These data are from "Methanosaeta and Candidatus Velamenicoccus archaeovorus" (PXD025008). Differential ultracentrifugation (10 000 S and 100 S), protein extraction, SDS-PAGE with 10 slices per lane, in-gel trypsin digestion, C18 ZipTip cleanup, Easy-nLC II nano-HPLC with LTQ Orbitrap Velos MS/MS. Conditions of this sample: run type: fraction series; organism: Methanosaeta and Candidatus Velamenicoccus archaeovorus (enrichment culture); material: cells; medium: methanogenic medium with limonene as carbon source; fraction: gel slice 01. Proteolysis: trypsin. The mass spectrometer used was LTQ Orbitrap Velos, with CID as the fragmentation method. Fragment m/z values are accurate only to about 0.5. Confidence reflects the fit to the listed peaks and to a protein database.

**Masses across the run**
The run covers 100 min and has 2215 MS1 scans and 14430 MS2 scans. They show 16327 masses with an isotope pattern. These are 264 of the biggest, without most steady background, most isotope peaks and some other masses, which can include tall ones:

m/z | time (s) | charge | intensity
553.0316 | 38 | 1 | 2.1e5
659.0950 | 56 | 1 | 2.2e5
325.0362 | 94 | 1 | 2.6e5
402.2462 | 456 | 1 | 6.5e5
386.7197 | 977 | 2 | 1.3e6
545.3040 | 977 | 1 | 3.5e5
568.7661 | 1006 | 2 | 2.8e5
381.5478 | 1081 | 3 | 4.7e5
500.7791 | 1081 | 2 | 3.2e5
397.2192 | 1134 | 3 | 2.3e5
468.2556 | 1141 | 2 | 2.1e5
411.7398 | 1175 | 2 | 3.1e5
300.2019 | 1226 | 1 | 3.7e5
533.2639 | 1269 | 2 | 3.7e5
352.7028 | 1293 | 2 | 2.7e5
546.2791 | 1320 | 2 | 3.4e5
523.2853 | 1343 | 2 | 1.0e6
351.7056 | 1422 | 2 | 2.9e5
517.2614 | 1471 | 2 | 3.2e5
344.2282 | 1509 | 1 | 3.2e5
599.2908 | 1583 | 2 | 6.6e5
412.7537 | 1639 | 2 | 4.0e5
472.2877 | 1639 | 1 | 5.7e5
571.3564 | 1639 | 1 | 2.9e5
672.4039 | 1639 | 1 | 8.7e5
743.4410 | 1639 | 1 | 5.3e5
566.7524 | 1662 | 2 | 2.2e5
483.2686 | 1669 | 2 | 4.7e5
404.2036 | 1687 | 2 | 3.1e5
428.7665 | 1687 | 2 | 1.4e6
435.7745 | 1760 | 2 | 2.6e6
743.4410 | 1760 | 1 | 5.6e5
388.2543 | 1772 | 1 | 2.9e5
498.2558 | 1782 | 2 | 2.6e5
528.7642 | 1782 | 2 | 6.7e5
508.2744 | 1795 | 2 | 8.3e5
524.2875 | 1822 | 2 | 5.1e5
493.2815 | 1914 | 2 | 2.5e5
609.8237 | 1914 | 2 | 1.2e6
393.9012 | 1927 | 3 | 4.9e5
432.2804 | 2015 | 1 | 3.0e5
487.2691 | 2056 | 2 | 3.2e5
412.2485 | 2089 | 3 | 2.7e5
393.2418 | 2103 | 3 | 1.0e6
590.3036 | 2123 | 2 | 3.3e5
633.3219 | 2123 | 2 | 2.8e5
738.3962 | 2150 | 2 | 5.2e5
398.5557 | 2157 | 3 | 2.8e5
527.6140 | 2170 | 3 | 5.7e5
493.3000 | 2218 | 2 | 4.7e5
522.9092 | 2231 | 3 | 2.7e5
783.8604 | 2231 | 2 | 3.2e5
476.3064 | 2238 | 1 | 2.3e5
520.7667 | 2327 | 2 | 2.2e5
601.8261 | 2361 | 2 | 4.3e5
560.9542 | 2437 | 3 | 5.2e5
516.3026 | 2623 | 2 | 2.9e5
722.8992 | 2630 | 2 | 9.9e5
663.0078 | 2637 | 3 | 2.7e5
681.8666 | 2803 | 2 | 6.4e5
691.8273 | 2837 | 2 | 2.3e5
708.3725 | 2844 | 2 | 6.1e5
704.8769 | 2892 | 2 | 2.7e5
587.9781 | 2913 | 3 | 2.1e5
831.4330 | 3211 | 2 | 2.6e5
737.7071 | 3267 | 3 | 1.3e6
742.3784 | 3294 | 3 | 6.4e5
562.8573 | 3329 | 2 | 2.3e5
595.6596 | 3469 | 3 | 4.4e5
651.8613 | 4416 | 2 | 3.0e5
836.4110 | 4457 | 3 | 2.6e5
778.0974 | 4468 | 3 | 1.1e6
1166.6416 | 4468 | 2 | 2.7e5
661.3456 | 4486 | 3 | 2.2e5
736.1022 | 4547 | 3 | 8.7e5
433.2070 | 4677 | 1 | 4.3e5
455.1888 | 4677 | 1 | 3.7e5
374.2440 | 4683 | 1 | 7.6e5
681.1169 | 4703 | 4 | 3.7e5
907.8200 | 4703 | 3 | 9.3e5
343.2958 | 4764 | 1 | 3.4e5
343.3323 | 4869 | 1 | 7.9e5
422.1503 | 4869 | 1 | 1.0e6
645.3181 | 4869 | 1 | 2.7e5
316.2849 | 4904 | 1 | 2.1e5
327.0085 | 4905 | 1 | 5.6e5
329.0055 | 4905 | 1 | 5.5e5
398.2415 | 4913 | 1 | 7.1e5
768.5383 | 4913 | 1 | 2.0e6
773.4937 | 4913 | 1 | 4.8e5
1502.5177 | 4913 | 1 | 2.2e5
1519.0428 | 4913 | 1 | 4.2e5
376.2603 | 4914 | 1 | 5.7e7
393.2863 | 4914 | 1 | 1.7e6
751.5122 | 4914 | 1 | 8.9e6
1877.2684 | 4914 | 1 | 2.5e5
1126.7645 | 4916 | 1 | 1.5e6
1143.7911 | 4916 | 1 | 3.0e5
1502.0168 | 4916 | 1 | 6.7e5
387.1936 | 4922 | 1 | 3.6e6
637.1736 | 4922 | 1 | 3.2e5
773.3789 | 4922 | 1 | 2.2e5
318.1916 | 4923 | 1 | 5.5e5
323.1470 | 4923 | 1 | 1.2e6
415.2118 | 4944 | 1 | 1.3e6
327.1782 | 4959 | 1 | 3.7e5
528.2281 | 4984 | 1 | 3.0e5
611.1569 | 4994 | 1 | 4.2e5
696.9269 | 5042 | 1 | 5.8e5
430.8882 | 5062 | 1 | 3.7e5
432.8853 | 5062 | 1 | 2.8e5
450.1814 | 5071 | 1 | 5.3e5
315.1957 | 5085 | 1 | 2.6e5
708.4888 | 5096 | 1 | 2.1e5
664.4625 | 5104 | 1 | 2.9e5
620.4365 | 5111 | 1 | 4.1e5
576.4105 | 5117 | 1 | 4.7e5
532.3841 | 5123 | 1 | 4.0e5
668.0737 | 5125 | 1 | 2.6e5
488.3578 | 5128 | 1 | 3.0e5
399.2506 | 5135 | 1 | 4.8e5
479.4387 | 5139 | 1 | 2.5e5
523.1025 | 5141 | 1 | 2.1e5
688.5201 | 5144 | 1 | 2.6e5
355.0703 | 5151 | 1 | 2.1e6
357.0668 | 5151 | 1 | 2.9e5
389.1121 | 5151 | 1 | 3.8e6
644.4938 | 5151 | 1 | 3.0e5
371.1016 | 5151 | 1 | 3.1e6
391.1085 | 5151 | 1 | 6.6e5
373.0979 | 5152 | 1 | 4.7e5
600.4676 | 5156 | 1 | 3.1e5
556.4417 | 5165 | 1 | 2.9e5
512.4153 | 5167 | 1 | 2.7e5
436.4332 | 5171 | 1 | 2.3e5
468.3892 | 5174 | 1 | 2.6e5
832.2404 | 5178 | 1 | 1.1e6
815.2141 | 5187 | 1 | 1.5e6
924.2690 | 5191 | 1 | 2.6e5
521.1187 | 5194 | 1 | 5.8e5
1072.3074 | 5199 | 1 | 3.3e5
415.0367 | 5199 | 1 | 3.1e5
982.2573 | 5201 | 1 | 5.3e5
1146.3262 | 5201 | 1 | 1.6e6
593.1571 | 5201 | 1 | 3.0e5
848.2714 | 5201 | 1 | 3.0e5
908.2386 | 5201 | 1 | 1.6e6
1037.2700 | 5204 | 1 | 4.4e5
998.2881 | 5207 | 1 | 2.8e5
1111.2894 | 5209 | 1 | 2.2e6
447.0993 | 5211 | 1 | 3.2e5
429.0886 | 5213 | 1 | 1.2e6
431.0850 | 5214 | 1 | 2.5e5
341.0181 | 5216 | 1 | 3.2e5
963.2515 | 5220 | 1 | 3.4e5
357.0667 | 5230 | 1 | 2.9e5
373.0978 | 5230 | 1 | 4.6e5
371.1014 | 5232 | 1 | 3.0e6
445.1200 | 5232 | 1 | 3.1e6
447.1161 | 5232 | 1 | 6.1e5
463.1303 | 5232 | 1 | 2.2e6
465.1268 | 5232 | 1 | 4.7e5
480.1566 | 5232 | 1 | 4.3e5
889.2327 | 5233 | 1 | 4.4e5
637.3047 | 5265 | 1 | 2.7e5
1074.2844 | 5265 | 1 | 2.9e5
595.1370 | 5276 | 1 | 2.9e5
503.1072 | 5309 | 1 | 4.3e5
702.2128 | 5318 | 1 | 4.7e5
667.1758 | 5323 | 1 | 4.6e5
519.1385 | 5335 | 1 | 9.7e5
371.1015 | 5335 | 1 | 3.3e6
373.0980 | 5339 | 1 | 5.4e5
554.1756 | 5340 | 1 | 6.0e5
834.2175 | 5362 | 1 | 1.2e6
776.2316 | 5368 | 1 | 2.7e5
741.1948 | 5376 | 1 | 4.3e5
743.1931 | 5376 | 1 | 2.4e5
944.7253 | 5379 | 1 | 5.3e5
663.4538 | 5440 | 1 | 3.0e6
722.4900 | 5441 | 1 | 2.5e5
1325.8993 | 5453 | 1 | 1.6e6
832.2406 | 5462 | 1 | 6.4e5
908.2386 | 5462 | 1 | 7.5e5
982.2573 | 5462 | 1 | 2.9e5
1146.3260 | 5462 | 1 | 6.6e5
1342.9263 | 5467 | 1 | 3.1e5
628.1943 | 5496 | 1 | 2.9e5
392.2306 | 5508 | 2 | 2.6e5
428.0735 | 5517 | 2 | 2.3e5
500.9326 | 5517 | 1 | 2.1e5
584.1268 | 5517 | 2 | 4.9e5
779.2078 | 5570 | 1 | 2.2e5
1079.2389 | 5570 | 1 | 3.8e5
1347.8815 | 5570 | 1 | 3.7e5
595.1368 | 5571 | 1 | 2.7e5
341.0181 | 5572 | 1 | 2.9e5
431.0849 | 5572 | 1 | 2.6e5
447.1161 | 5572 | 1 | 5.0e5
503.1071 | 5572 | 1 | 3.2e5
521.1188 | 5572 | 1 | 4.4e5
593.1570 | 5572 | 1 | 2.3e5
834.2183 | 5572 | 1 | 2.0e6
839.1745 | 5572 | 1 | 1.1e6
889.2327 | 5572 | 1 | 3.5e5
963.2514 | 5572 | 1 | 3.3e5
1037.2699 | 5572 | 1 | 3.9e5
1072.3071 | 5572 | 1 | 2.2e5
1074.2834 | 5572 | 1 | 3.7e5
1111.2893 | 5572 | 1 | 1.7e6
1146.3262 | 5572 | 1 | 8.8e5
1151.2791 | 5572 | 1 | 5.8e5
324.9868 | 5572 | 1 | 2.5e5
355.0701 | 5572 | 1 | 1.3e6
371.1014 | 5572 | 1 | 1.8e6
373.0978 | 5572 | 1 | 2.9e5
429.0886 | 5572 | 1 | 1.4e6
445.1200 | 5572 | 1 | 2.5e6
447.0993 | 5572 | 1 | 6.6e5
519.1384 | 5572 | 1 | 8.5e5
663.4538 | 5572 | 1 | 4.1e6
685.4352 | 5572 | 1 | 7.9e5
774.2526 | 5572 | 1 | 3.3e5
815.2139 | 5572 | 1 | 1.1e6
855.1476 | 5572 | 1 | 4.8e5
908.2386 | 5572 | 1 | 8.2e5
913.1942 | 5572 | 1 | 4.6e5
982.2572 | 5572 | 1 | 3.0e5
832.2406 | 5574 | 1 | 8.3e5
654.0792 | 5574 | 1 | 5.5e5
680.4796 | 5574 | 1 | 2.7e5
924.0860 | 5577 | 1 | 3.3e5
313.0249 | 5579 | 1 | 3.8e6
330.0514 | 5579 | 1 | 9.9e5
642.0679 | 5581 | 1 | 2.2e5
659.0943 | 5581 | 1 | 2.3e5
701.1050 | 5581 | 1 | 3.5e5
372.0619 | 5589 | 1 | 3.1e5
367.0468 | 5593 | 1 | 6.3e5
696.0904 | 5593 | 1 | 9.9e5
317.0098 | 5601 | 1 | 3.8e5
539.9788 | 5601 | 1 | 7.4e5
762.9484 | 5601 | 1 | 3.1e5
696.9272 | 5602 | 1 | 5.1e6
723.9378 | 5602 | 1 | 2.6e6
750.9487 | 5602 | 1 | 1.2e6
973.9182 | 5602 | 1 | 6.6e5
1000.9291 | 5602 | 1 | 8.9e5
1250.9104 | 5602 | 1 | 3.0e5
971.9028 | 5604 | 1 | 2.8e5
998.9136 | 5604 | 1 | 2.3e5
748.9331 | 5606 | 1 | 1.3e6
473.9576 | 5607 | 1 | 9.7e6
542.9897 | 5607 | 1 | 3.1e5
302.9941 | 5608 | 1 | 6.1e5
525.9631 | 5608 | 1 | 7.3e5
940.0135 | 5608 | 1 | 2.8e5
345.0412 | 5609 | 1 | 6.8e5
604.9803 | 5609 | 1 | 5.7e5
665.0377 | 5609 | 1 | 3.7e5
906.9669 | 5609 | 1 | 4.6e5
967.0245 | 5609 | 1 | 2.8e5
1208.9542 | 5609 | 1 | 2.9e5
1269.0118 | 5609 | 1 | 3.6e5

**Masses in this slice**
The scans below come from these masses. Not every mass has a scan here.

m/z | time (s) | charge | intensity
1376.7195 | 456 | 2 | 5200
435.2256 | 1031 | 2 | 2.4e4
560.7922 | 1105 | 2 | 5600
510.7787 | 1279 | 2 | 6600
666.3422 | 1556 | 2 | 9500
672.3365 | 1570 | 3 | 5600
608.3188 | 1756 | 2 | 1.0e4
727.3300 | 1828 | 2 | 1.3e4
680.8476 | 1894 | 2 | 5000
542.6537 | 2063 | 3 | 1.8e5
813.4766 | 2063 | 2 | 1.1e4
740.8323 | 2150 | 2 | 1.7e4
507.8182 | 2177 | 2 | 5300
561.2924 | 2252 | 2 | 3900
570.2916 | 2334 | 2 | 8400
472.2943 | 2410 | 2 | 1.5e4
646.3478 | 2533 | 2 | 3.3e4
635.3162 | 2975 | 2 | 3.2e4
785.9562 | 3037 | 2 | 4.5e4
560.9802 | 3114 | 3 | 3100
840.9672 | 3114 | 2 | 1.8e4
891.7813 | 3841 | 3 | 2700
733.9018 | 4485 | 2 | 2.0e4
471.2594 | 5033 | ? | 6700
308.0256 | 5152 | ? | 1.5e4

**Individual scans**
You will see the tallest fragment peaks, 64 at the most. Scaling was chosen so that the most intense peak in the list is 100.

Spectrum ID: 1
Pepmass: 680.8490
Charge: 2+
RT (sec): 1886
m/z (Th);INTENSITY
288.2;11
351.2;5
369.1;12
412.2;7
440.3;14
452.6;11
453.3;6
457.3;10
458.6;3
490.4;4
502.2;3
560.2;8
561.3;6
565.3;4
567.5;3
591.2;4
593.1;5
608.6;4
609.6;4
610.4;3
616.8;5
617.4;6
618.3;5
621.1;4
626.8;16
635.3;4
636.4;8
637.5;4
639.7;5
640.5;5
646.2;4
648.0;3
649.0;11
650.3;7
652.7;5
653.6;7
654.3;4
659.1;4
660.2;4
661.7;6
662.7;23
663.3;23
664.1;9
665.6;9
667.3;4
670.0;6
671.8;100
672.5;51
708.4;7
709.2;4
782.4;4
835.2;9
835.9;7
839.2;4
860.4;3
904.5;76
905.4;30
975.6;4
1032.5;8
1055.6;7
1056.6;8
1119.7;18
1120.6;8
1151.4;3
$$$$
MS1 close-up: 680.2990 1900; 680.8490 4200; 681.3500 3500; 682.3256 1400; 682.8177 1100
Call: QLSGAPVM[Oxidation]ASDLR - very strong, 99%
Marked peaks:
  288.2 y2 +LR
  490.4 y4 +SD
  561.3 y5 +A
  708.4 y6 +M[Oxidation]
  904.5 y8 +PV
  452.6 y8^2+
  975.6 y9 +A
  1032.5 y10 +G
  1119.7 y11 +S
  560.2 y11^2+
  457.3 b5
  369.1 b4-NH3
  440.3 b5-NH3
  635.3 b7-H2O
  636.4 b7-NH3
  782.4 b8-H2O
  1055.6 b11-H2O
  1056.6 b11-NH3
  671.8 prec-H2O^2+
  637.5 b7-NH3 isotope
  709.2 y6 isotope
  905.4 y8 isotope
  1120.6 y11 isotope

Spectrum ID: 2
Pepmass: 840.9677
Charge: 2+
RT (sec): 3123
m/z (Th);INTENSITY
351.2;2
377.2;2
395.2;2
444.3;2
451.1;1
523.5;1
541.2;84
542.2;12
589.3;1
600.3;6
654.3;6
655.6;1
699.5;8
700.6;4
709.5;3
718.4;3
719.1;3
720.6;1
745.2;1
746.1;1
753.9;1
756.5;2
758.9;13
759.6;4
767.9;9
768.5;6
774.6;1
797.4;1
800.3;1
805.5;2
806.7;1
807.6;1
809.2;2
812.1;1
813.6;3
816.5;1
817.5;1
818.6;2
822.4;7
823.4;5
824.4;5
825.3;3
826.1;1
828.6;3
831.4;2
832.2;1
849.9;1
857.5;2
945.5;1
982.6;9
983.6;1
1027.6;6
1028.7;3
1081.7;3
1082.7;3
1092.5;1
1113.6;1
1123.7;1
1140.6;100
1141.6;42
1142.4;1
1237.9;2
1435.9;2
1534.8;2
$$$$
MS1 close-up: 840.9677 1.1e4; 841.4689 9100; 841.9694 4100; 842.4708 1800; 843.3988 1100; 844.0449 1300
Call: RDASAVVGTGLLPPTVQ - very strong, 99%
Marked peaks:
  444.3 y4
  541.2 y5 +P
  654.3 y6 +L
  982.6 y10
  1081.7 y11 +V
  600.3 b6
  699.5 b7 +V
  756.5 b8 +G
  857.5 b9 +T
  1027.6 b11 +GL
  1140.6 b12 +L
  1237.9 b13 +P
  1435.9 b15 +PT
  718.4 b15^2+
  758.9 b16-H2O^2+
  767.9 b16^2+ or y7
  542.2 y5 isotope
  700.6 b7 isotope
  983.6 y10 isotope
  1028.7 b11 isotope
  1082.7 y11 isotope
  1141.6 b12 isotope

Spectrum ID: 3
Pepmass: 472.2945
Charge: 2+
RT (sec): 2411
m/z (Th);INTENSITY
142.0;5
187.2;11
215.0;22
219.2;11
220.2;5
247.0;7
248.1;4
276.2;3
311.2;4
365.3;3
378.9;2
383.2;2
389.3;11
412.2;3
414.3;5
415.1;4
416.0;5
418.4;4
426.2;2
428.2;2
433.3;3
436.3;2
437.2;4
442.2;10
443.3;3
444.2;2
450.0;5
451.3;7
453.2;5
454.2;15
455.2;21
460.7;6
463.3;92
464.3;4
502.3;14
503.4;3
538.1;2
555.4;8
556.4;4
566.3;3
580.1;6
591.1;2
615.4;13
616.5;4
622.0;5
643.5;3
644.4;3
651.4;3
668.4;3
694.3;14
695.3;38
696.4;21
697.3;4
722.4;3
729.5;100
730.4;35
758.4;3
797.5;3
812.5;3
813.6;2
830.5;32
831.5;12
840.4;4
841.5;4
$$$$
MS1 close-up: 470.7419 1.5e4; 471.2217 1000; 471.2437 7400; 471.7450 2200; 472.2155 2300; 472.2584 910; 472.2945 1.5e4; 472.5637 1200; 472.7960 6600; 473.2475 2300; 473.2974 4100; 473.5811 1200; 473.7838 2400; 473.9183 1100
Call: ITNLLLEK - very strong, 99%
Marked peaks:
  276.2 y2 +EK
  389.3 y3 +L
  502.3 y4 +L
  615.4 y5 +L
  729.5 y6 +N
  830.5 y7 +T
  215.0 b2 +IT
  442.2 b4 +NL
  555.4 b5 +L
  668.4 b6 +L
  797.5 b7 +E
  812.5 y7-H2O
  311.2 b3-H2O
  651.4 b6-NH3
  187.2 a2
  414.3 a4
  463.3 prec-H2O^2+
  443.3 b4 isotope
  503.4 y4 isotope
  556.4 b5 isotope
  616.5 y5 isotope
  730.4 y6 isotope
  831.5 y7 isotope

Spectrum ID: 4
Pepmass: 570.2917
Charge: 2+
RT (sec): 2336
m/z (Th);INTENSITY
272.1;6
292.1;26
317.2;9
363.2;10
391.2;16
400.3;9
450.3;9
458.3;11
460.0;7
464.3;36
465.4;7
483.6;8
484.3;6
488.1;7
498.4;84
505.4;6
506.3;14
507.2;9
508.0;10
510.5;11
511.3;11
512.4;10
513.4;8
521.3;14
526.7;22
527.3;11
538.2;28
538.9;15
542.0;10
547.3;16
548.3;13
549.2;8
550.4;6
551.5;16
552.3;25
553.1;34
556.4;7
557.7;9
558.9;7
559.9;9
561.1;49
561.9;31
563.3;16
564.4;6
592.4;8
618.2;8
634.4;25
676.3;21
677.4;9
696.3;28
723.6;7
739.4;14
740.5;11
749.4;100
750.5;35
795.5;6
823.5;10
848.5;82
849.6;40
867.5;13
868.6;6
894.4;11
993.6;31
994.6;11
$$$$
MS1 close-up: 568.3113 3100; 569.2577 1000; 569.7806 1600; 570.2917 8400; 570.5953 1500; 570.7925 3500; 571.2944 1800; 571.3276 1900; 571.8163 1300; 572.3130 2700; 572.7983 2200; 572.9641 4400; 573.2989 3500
Call: SGM[Oxidation]VDAVFAVK - very strong, 99%
Marked peaks:
  317.2 y3 +AVK
  464.3 y4 +F
  563.3 y5 +V
  634.4 y6 +A
  749.4 y7 +D
  848.5 y8 +V
  498.4 y9^2+ +M[Oxidation]
  292.1 b3 +SGM[Oxidation]
  391.2 b4 +V
  506.3 b5 +D
  676.3 b7 +AV
  823.5 b8 +F
  894.4 b9 +A
  993.6 b10 +V
  488.1 b5-H2O
  363.2 a4
  561.1 prec-H2O^2+
  465.4 y4 isotope
  564.4 y5 isotope
  677.4 b7 isotope
  750.5 y7 isotope
  849.6 y8 isotope
  994.6 b10 isotope

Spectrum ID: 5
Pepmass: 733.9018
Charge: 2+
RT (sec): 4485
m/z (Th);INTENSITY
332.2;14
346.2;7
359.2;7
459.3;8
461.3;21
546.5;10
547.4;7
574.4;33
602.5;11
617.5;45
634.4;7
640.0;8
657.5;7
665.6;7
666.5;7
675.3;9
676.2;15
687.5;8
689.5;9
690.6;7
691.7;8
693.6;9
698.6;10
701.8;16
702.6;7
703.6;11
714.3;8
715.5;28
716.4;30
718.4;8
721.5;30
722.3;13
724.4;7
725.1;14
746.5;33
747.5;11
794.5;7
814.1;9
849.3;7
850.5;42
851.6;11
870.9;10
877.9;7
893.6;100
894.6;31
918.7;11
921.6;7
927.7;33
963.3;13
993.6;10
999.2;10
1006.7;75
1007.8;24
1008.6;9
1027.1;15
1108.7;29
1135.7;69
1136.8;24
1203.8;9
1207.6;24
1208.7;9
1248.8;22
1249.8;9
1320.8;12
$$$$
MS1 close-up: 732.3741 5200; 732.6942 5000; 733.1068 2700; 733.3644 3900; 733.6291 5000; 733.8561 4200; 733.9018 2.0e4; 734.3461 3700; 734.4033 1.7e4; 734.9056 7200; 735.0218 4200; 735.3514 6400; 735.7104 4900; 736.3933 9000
Call: M[Oxidation]ALELFEPFIIK - very strong, 99%
Marked peaks:
  617.5 y5
  746.5 y6 +E
  893.6 y7 +F
  1006.7 y8 +L
  1135.7 y9 +E
  1248.8 y10 +L
  332.2 b3 +M[Oxidation]AL
  461.3 b4 +E
  574.4 b5 +L
  721.5 b6 +F
  850.5 b7 +E
  1207.6 b10 +PFI
  1320.8 b11 +I
  725.1 prec-H2O^2+
  722.3 b6 isotope
  747.5 y6 isotope
  851.6 b7 isotope
  894.6 y7 isotope
  1007.8 y8 isotope
  1136.8 y9 isotope
  1208.7 b10 isotope
  1249.8 y10 isotope

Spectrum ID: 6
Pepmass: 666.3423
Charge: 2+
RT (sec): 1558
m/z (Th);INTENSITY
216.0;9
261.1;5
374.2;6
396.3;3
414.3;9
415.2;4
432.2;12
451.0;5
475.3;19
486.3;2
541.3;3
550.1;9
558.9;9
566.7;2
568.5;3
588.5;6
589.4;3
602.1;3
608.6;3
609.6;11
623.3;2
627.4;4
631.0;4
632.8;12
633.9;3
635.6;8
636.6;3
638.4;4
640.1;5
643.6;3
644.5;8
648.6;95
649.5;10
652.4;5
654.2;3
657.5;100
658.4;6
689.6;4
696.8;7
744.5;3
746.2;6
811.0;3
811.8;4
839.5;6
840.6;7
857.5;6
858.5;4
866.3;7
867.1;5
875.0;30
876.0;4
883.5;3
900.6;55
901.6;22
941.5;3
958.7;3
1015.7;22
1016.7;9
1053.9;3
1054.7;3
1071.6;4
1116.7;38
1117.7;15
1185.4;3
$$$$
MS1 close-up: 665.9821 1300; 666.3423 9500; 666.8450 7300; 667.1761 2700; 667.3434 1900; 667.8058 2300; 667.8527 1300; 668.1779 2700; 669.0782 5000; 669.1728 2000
Call: NTTDPNTLTINK - very strong, 99%
Marked peaks:
  261.1 y2 +NK
  374.2 y3 +I
  475.3 y4 +T
  588.5 y5 +L
  689.6 y6 +T
  900.6 y8 +PN
  1015.7 y9 +D
  1116.7 y10 +T
  558.9 y10^2+
  609.6 y11^2+ +T
  216.0 b2 +NT
  432.2 b4 +TD
  744.5 b7 +PNT
  857.5 b8 +L
  958.7 b9 +T
  1071.6 b10 +I
  883.5 y8-NH3
  550.1 y10-H2O^2+
  414.3 b4-H2O
  839.5 b8-H2O
  840.6 b8-NH3
  941.5 b9-NH3
  657.5 prec-H2O^2+
  589.4 y5 isotope
  858.5 b8 isotope
  901.6 y8 isotope
  1016.7 y9 isotope
  1117.7 y10 isotope

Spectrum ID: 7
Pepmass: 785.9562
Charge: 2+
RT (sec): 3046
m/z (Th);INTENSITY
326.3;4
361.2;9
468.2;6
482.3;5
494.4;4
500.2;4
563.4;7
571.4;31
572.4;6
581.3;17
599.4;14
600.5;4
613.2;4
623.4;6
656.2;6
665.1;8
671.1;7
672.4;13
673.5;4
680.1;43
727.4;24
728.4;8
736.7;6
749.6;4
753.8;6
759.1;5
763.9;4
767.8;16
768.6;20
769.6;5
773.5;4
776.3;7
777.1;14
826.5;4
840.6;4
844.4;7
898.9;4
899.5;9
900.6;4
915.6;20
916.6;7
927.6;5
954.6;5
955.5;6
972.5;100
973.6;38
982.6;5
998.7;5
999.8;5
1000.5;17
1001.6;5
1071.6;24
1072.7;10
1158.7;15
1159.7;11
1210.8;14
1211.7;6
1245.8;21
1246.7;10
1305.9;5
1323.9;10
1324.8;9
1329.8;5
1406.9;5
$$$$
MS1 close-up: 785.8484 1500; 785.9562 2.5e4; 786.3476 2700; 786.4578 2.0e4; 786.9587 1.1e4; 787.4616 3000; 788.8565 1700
Call: VLLSSVGQDTPILTK - very strong, 99%
Marked peaks:
  361.2 y3 +LTK
  571.4 y5 +PI
  672.4 y6 +T
  915.6 y8 +QD
  972.5 y9 +G
  1071.6 y10 +V
  1158.7 y11 +S
  1245.8 y12 +S
  623.4 y12^2+
  680.1 y13^2+ +L
  326.3 b3 +VLL
  500.2 b5 +SS
  599.4 b6 +V
  899.5 b9 +GQD
  1000.5 b10 +T
  1210.8 b12 +PI
  1323.9 b13 +L
  954.6 y9-H2O
  955.5 y9-NH3
  727.4 y14-H2O^2+
  482.3 b5-H2O
  581.3 b6-H2O
  982.6 b10-H2O
  1305.9 b13-H2O
  1406.9 b14-H2O
  777.1 prec-H2O^2+
  572.4 y5 isotope
  600.5 b6 isotope
  673.5 y6 isotope
  900.6 b9 isotope
  916.6 y8 isotope
  973.6 y9 isotope
  1001.6 b10 isotope
  1072.7 y10 isotope
  1159.7 y11 isotope
  1211.7 b12 isotope
  1246.7 y12 isotope
  1324.8 b13 isotope

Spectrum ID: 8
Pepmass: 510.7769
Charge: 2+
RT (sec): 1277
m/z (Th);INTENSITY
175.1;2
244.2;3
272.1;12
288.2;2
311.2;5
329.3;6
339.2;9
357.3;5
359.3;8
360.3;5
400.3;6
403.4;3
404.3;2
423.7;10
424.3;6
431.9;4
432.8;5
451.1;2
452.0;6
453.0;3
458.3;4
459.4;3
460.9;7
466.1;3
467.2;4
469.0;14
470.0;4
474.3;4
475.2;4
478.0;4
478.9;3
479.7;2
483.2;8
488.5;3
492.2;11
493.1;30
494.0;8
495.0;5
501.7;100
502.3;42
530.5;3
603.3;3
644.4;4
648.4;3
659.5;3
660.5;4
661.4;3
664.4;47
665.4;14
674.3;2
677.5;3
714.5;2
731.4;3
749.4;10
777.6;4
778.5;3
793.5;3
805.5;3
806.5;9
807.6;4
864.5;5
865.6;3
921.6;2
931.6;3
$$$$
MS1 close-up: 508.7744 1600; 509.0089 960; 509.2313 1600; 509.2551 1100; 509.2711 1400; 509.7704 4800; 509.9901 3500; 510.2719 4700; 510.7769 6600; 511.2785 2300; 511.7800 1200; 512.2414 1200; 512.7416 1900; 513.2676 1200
Call: VGSIYTQPR - very strong, 99%
Marked peaks:
  175.1 y1 +R
  272.1 y2 +P
  400.3 y3 +Q
  664.4 y5 +YT
  864.5 y7 +SI
  244.2 b3 +VGS
  357.3 b4 +I
  749.4 b7 +YTQ
  483.2 y4-H2O
  339.2 b4-H2O
  603.3 b6-H2O
  731.4 b7-H2O
  329.3 a4
  492.2 a5
  501.7 prec-H2O^2+
  665.4 y5 isotope
  865.6 y7 isotope

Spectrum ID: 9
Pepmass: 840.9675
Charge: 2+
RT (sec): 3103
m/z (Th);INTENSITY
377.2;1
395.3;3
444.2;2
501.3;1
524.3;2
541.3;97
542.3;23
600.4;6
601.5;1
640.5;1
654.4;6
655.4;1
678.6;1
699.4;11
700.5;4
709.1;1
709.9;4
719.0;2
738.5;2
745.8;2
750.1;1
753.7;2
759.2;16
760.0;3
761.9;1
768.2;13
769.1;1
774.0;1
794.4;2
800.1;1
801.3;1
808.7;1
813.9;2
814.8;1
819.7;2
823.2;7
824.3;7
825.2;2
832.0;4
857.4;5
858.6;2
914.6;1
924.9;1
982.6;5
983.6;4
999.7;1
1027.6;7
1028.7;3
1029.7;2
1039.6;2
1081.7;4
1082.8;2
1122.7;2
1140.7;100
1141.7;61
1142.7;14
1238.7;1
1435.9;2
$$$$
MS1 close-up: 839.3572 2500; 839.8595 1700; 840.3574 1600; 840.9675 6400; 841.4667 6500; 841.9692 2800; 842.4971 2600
Same precursor as scan 2 and at about the same time. Recurring here: that scan's b9, b11, b12, y4, y5, y6, y10 and y11.
Call: RDASAVVGTGLLPPTVQ - very strong, 99%
Marked peaks:
  444.2 y4
  541.3 y5 +P
  654.4 y6 +L
  982.6 y10
  1081.7 y11 +V
  600.4 b6
  699.4 b7 +V
  857.4 b9 +GT
  1027.6 b11 +GL
  1140.7 b12 +L
  768.2 b16^2+
  1122.7 b12-H2O
  759.2 b16-H2O^2+
  832.0 prec-H2O^2+
  542.3 y5 isotope
  601.5 b6 isotope
  655.4 y6 isotope
  700.5 b7 isotope
  858.6 b9 isotope
  983.6 y10 isotope
  1028.7 b11 isotope
  1082.8 y11 isotope
  1141.7 b12 isotope

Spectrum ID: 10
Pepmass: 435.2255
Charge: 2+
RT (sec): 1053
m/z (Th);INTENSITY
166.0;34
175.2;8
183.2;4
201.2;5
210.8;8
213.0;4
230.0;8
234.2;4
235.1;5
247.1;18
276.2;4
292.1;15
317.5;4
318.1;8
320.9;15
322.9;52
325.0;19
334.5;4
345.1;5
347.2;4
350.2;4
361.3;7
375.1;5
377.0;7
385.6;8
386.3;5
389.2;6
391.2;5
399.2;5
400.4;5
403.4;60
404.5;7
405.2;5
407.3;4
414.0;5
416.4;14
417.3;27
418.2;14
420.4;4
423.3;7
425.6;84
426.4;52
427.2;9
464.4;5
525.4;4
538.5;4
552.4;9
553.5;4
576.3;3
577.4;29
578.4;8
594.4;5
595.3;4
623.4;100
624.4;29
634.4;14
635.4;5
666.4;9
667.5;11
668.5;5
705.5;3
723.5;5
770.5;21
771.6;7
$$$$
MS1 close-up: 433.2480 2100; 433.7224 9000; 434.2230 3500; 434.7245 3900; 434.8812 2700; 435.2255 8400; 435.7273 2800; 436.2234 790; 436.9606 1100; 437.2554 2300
Call: VM[Oxidation]AYIEK - very strong, 99%
Marked peaks:
  276.2 y2 +EK
  389.2 y3 +I
  552.4 y4 +Y
  623.4 y5 +A
  770.5 y6 +M[Oxidation]
  247.1 b2 +VM[Oxidation]
  318.1 b3 +A
  594.4 b5 +YI
  723.5 b6 +E
  576.3 b5-H2O
  705.5 b6-H2O
  553.5 y4 isotope
  624.4 y5 isotope
  771.6 y6 isotope

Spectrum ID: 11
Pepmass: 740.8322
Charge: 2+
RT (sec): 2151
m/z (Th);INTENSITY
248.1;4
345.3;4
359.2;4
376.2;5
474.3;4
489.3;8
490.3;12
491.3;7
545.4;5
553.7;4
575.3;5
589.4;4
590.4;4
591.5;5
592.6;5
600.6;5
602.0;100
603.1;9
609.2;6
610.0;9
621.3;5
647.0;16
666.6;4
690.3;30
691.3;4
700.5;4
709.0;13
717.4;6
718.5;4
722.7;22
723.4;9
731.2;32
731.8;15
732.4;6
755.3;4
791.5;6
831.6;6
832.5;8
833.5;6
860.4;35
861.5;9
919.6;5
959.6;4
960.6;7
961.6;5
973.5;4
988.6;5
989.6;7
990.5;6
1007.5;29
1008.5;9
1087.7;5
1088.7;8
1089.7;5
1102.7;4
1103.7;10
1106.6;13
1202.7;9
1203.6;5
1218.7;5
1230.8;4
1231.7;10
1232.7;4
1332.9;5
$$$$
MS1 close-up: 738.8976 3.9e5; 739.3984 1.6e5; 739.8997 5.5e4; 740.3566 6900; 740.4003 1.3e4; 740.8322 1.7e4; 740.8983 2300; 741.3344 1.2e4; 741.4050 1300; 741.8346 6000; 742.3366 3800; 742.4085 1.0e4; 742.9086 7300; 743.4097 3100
Call: STGEVM[Oxidation]GIDDDLGR - very strong, 99%
Marked peaks:
  345.3 y3 +LGR
  575.3 y5 +DD
  690.3 y6 +D
  860.4 y8 +GI
  1007.5 y9 +M[Oxidation]
  1106.6 y10 +V
  647.0 y12^2+ +GE
  474.3 b5
  621.3 b6 +M[Oxidation]
  791.5 b8 +GI
  989.6 y9-H2O
  1088.7 y10-H2O
  1231.7 b12-H2O
  731.8 prec-H2O^2+
  691.3 y6 isotope
  861.5 y8 isotope
  1008.5 y9 isotope
  1232.7 b12-H2O isotope

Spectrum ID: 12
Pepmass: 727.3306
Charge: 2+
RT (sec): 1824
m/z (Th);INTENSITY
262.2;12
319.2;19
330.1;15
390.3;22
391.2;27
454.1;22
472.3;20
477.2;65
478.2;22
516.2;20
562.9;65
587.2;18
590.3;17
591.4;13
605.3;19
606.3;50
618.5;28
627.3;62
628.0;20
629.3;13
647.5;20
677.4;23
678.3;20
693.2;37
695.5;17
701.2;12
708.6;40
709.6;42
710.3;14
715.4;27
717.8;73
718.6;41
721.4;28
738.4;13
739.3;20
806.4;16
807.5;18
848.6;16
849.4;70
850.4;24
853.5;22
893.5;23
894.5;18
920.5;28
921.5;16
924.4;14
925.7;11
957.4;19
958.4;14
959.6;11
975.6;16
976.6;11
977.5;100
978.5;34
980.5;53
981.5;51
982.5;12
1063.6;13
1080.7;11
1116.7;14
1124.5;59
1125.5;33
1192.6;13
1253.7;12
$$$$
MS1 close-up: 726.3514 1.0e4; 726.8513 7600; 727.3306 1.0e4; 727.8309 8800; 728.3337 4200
Call: SLEFGAQDSQESR - very strong, 98%
Marked peaks:
  262.2 y2 +SR
  391.2 y3 +E
  606.3 y5 +SQ
  721.4 y6 +D
  849.4 y7 +Q
  920.5 y8 +A
  977.5 y9 +G
  1124.5 y10 +F
  562.9 y10^2+
  1253.7 y11 +E
  627.3 y11^2+
  330.1 b3 +SLE
  477.2 b4 +F
  605.3 b6 +GA
  1063.6 b10
  1192.6 b11 +E
  516.2 b5-H2O
  587.2 b6-H2O
  715.4 b7-H2O
  478.2 b4 isotope
  850.4 y7 isotope
  921.5 y8 isotope
  978.5 y9 isotope
  1125.5 y10 isotope

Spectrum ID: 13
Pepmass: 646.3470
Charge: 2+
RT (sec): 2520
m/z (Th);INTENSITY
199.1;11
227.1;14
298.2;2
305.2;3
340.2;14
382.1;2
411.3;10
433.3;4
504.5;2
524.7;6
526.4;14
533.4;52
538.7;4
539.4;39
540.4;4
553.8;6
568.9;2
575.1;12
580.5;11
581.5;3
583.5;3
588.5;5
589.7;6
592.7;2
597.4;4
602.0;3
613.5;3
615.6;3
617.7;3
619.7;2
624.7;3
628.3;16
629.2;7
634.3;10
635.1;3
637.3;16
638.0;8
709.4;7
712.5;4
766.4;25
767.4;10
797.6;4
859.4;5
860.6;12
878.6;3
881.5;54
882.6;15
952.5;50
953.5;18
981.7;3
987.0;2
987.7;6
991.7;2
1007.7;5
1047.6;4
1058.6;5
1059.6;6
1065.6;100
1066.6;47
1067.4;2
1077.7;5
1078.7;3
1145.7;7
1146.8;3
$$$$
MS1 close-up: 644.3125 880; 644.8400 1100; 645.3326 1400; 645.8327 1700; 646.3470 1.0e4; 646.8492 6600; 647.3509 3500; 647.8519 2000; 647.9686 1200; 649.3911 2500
Call: IILADGEFQASK - very strong, 99%
Marked peaks:
  305.2 y3 +ASK
  433.3 y4 +Q
  580.5 y5 +F
  709.4 y6 +E
  766.4 y7 +G
  881.5 y8 +D
  952.5 y9 +A
  1065.6 y10 +L
  533.4 y10^2+
  227.1 b2 +II
  340.2 b3 +L
  411.3 b4 +A
  526.4 b5 +D
  583.5 b6 +G
  712.5 b7 +E
  987.7 b9 +FQ
  1058.6 b10 +A
  1145.7 b11 +S
  1047.6 y10-H2O
  199.1 a2
  637.3 prec-H2O^2+
  581.5 y5 isotope
  767.4 y7 isotope
  882.6 y8 isotope
  953.5 y9 isotope
  1066.6 y10 isotope
  1146.8 b11 isotope

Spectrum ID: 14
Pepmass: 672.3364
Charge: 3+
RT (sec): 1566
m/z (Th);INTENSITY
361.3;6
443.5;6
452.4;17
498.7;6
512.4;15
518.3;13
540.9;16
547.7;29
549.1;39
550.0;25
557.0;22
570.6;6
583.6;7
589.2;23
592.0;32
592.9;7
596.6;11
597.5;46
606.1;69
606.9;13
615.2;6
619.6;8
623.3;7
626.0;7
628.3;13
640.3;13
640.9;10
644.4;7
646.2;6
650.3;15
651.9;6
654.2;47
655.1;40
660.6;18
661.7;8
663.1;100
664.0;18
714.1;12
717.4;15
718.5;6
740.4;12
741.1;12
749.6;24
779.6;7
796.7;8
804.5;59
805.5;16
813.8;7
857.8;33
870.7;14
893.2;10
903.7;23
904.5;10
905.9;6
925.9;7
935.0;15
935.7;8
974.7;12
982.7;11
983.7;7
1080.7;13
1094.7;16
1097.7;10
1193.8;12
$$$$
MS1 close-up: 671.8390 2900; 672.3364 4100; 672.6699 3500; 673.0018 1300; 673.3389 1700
Call: ETAPAKEQDAAVSQAEIEK - very strong, 99%
Marked peaks:
  518.3 y4
  589.2 y5 +A
  717.4 y6 +Q
  804.5 y7 +S
  903.7 y8 +V
  974.7 y9 +A
  857.8 y16^2+
  893.2 y17^2+ +A
  557.0 b11^2+
  606.1 b12^2+ +V
  650.3 b13^2+ +S
  714.1 b14^2+ +Q
  749.6 b15^2+ +A
  813.8 b16^2+ +E
  870.7 b17^2+ +I
  512.4 b10-H2O^2+
  597.5 b12-H2O^2+
  640.9 b13-H2O^2+
  740.4 b15-H2O^2+
  925.9 b18-H2O^2+
  452.4 y8^2+ or b5-H2O
  718.5 y6 isotope
  805.5 y7 isotope
  904.5 y8 isotope

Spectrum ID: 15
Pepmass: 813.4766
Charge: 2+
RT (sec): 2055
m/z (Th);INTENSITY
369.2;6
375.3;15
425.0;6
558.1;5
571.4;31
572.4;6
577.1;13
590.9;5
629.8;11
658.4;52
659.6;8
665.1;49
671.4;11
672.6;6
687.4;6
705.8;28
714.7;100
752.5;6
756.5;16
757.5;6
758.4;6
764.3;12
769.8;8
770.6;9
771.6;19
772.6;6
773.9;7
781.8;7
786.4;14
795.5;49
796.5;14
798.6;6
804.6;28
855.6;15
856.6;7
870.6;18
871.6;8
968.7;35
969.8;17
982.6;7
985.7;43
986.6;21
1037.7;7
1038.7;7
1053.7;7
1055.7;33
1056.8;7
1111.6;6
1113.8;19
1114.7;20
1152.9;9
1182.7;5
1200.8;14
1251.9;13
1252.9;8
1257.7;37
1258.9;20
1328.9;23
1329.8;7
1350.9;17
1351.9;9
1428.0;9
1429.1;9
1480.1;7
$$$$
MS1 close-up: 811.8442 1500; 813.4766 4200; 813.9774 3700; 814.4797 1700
Call: VVVAGSKDVISPVVEK - very strong, 99%
Marked peaks:
  375.3 y3 +VEK
  571.4 y5 +PV
  658.4 y6 +S
  771.6 y7 +I
  870.6 y8 +V
  985.7 y9 +D
  1113.8 y10 +K
  1200.8 y11 +S
  1257.7 y12 +G
  1328.9 y13 +A
  665.1 y13^2+
  1428.0 y14 +V
  714.7 y14^2+
  764.3 y15^2+ +V
  756.5 b8
  855.6 b9 +V
  968.7 b10 +I
  1055.7 b11 +S
  1152.9 b12 +P
  577.1 b12^2+
  1251.9 b13 +V
  1350.9 b14 +V
  1480.1 b15 +E
  1182.7 y11-H2O
  1037.7 b11-H2O
  804.6 prec-H2O^2+
  572.4 y5 isotope
  659.6 y6 isotope
  757.5 b8 isotope
  772.6 y7 isotope
  856.6 b9 isotope
  871.6 y8 isotope
  969.8 b10 isotope
  986.6 y9 isotope
  1056.8 b11 isotope
  1252.9 b13 isotope
  1258.9 y12 isotope
  1329.8 y13 isotope
  1351.9 b14 isotope
  1429.1 y14 isotope

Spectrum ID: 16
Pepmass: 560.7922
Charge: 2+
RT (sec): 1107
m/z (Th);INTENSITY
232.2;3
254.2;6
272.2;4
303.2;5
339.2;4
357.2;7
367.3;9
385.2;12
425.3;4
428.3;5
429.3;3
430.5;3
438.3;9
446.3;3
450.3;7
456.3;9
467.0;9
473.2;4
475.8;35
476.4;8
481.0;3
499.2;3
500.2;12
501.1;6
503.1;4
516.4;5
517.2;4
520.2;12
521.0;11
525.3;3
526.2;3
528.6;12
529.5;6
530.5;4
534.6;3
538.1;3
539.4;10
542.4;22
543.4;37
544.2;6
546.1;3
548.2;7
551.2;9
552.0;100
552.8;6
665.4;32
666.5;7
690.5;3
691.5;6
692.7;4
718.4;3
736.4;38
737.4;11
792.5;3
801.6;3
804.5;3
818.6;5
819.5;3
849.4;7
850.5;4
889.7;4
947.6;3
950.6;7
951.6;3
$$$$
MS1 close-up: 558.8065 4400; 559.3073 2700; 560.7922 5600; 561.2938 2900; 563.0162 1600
Call: AVTIATNM[Oxidation]AGR - very strong, 99%
Marked peaks:
  232.2 y2 +GR
  303.2 y3 +A
  450.3 y4 +M[Oxidation]
  665.4 y6 +TN
  736.4 y7 +A
  849.4 y8 +I
  950.6 y9 +T
  475.8 y9^2+
  272.2 b3 +AVT
  385.2 b4 +I
  456.3 b5 +A
  818.6 b8 +TNM[Oxidation]
  718.4 y7-H2O
  467.0 y9-H2O^2+
  254.2 b3-H2O
  367.3 b4-H2O
  438.3 b5-H2O
  539.4 b6-H2O
  357.2 a4
  428.3 a5
  552.0 prec-H2O^2+
  666.5 y6 isotope
  737.4 y7 isotope
  819.5 b8 isotope
  850.5 y8 isotope
  951.6 y9 isotope

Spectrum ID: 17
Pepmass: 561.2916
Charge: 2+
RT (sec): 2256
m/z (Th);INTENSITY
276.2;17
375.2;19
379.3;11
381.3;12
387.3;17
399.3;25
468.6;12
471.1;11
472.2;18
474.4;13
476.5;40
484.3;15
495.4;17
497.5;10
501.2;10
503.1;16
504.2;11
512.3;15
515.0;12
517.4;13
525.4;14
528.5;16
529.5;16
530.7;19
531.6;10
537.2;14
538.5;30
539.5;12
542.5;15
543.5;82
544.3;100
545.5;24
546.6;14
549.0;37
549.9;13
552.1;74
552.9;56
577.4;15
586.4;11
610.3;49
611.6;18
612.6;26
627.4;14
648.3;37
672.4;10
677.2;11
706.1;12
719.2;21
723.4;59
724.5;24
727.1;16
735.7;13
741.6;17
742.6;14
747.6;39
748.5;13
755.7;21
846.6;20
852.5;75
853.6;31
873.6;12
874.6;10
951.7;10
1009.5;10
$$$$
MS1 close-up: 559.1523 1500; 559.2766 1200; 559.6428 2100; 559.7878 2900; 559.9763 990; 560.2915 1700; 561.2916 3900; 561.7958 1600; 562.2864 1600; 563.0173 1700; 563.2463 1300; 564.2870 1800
Call: LGVEIDNAYK - strong, 90%
Marked peaks:
  495.4 y4
  610.3 y5 +D
  723.4 y6 +I
  852.5 y7 +E
  951.7 y8 +V
  476.5 y8^2+
  399.3 b4
  512.3 b5 +I
  627.4 b6 +D
  741.6 b7 +N
  381.3 y3 or b4-H2O
  552.1 prec-H2O^2+
  724.5 y6 isotope
  853.6 y7 isotope

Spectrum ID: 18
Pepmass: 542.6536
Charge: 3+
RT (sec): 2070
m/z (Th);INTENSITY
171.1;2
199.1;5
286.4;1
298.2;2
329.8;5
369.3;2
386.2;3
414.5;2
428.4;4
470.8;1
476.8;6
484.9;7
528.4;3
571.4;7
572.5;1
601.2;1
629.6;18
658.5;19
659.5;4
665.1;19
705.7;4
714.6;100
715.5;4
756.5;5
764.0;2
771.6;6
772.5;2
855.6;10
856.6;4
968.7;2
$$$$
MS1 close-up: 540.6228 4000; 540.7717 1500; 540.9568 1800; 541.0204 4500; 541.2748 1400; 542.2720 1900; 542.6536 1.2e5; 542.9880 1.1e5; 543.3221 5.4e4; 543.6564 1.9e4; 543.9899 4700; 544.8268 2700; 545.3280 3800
Same neutral mass as scan 15, in a different charge state and at about the same time. Recurring here: that scan's b8, b9, b10, y5, y6, y7, y13^2+ and y14^2+.
Call: VVVAGSKDVISPVVEK - very strong, 99%
Marked peaks:
  571.4 y5
  658.5 y6 +S
  329.8 y6^2+
  771.6 y7 +I
  386.2 y7^2+
  629.6 y12^2+
  665.1 y13^2+ +A
  714.6 y14^2+ +V
  199.1 b2 +VV
  369.3 b4 +VA
  756.5 b8
  855.6 b9 +V
  428.4 b9^2+
  968.7 b10 +I
  528.4 b11^2+ +S
  572.5 y5 isotope
  659.5 y6 isotope
  772.5 y7 isotope
  856.6 b9 isotope

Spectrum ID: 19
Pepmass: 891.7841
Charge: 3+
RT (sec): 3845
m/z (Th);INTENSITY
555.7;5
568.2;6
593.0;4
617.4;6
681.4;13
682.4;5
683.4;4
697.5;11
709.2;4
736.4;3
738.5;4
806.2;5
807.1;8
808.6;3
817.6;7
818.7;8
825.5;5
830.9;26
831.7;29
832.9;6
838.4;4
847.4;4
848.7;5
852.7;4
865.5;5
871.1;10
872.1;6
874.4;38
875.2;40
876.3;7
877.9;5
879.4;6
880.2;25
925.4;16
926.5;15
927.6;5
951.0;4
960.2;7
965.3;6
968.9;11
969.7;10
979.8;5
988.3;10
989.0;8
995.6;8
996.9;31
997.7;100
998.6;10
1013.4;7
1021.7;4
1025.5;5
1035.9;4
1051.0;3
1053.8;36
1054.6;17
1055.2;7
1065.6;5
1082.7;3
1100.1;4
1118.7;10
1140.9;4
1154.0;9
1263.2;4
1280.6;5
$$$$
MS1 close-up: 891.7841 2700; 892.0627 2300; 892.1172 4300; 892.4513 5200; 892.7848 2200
Call: GYM[Oxidation]AEIGSTSPAVSPVPLEALQHFR - strong, 90%
Marked peaks:
  697.5 y12^2+
  874.4 y16^2+
  925.4 y17^2+ +T
  968.9 y18^2+ +S
  996.9 y19^2+ +G
  1053.8 y20^2+ +I
  1154.0 y22^2+ +AE
  568.2 b5
  681.4 b6 +I
  825.5 b8 +GS
  1280.6 b13
  830.9 y15^2+ or b17^2+
  995.6 y8-H2O or b10-H2O

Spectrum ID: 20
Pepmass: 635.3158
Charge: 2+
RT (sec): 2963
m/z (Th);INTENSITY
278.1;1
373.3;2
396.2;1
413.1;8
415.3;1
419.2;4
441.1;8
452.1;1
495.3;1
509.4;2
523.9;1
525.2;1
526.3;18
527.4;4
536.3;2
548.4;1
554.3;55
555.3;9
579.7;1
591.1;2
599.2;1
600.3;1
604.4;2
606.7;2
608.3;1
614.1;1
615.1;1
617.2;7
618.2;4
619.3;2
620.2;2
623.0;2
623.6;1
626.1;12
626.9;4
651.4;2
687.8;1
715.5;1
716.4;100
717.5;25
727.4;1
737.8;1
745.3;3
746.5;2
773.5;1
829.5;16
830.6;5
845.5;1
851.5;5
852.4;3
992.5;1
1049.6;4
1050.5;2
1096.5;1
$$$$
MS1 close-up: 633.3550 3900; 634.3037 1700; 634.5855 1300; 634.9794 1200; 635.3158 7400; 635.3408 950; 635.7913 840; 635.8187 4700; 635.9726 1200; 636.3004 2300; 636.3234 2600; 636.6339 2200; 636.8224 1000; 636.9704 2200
Call: GYGYIPAEPFR - very strong, 99%
Marked peaks:
  419.2 y3 +PFR
  716.4 y6 +PAE
  829.5 y7 +I
  1049.6 y9 +GY
  441.1 b4
  554.3 b5 +I
  851.5 b8 +PAE
  413.1 a4
  526.3 a5
  626.1 prec-H2O^2+
  555.3 b5 isotope
  717.5 y6 isotope
  830.6 y7 isotope
  852.4 b8 isotope
  1050.5 y9 isotope

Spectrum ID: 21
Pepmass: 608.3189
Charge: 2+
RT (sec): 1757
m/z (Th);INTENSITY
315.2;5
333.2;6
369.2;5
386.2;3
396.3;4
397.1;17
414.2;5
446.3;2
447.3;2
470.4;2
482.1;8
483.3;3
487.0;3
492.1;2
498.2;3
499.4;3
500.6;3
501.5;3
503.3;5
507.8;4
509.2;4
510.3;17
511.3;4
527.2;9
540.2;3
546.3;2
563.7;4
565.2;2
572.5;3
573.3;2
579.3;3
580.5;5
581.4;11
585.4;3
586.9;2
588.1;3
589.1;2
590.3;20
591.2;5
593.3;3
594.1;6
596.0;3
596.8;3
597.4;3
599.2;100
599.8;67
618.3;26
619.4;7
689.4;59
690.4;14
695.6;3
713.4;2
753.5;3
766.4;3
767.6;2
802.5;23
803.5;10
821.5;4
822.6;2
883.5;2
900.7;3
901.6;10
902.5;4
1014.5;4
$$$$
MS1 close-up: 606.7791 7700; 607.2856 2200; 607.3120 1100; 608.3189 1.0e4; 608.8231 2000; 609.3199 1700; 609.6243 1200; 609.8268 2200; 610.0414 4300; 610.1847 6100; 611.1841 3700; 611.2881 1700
Call: QGEVIADGIGTR - very strong, 99%
Marked peaks:
  333.2 y3 +GTR
  446.3 y4 +I
  503.3 y5 +G
  618.3 y6 +D
  689.4 y7 +A
  802.5 y8 +I
  901.6 y9 +V
  414.2 b4
  527.2 b5 +I
  713.4 b7 +AD
  396.3 b4-H2O
  397.1 b4-NH3
  509.2 b5-H2O
  510.3 b5-NH3
  581.4 b6-NH3
  386.2 a4
  499.4 a5
  599.2 prec-H2O^2+
  511.3 b5-NH3 isotope
  619.4 y6 isotope
  690.4 y7 isotope
  803.5 y8 isotope
  902.5 y9 isotope

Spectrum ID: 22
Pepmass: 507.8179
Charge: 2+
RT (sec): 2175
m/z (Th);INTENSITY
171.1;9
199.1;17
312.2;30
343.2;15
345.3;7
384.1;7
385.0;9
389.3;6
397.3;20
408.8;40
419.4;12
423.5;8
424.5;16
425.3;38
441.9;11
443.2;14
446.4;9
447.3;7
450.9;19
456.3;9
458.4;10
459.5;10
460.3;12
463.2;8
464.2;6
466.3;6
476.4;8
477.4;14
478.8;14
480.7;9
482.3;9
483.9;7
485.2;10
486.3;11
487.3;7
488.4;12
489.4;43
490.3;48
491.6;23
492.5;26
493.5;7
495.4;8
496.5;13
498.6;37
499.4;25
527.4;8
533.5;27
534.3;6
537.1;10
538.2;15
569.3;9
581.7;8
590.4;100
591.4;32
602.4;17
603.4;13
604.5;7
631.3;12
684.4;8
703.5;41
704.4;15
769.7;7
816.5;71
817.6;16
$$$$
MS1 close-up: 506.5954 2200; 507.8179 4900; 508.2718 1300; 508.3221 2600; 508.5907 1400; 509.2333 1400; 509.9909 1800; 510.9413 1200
Call: VVLLGSTVAR - very strong, 99%
Marked peaks:
  345.3 y3 +VAR
  446.4 y4 +T
  590.4 y6 +GS
  703.5 y7 +L
  816.5 y8 +L
  408.8 y8^2+
  458.4 y9^2+ +V
  199.1 b2 +VV
  312.2 b3 +L
  425.3 b4 +L
  482.3 b5 +G
  569.3 b6 +S
  769.7 b8 +TV
  171.1 a2
  397.3 a4
  498.6 prec-H2O^2+
  591.4 y6 isotope
  704.4 y7 isotope
  817.6 y8 isotope

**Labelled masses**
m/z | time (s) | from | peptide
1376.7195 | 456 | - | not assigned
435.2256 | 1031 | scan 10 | VM[Oxidation]AYIEK
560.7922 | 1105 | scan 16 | AVTIATNM[Oxidation]AGR
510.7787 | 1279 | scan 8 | VGSIYTQPR
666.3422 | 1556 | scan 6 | NTTDPNTLTINK
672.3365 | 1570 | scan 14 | ETAPAKEQDAAVSQAEIEK
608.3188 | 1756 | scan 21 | QGEVIADGIGTR
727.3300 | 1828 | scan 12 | SLEFGAQDSQESR
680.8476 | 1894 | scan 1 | QLSGAPVM[Oxidation]ASDLR
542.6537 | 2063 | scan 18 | VVVAGSKDVISPVVEK
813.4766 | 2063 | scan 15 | VVVAGSKDVISPVVEK
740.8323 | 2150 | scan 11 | STGEVM[Oxidation]GIDDDLGR
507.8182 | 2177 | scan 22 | VVLLGSTVAR
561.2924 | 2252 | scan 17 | LGVEIDNAYK
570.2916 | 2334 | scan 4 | SGM[Oxidation]VDAVFAVK
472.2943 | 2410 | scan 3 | ITNLLLEK
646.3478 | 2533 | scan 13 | IILADGEFQASK
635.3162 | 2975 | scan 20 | GYGYIPAEPFR
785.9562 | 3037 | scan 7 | VLLSSVGQDTPILTK
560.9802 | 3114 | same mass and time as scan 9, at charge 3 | RDASAVVGTGLLPPTVQ
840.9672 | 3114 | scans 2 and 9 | RDASAVVGTGLLPPTVQ
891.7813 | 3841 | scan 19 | GYM[Oxidation]AEIGSTSPAVSPVPLEALQHFR
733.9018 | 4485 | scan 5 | M[Oxidation]ALELFEPFIIK
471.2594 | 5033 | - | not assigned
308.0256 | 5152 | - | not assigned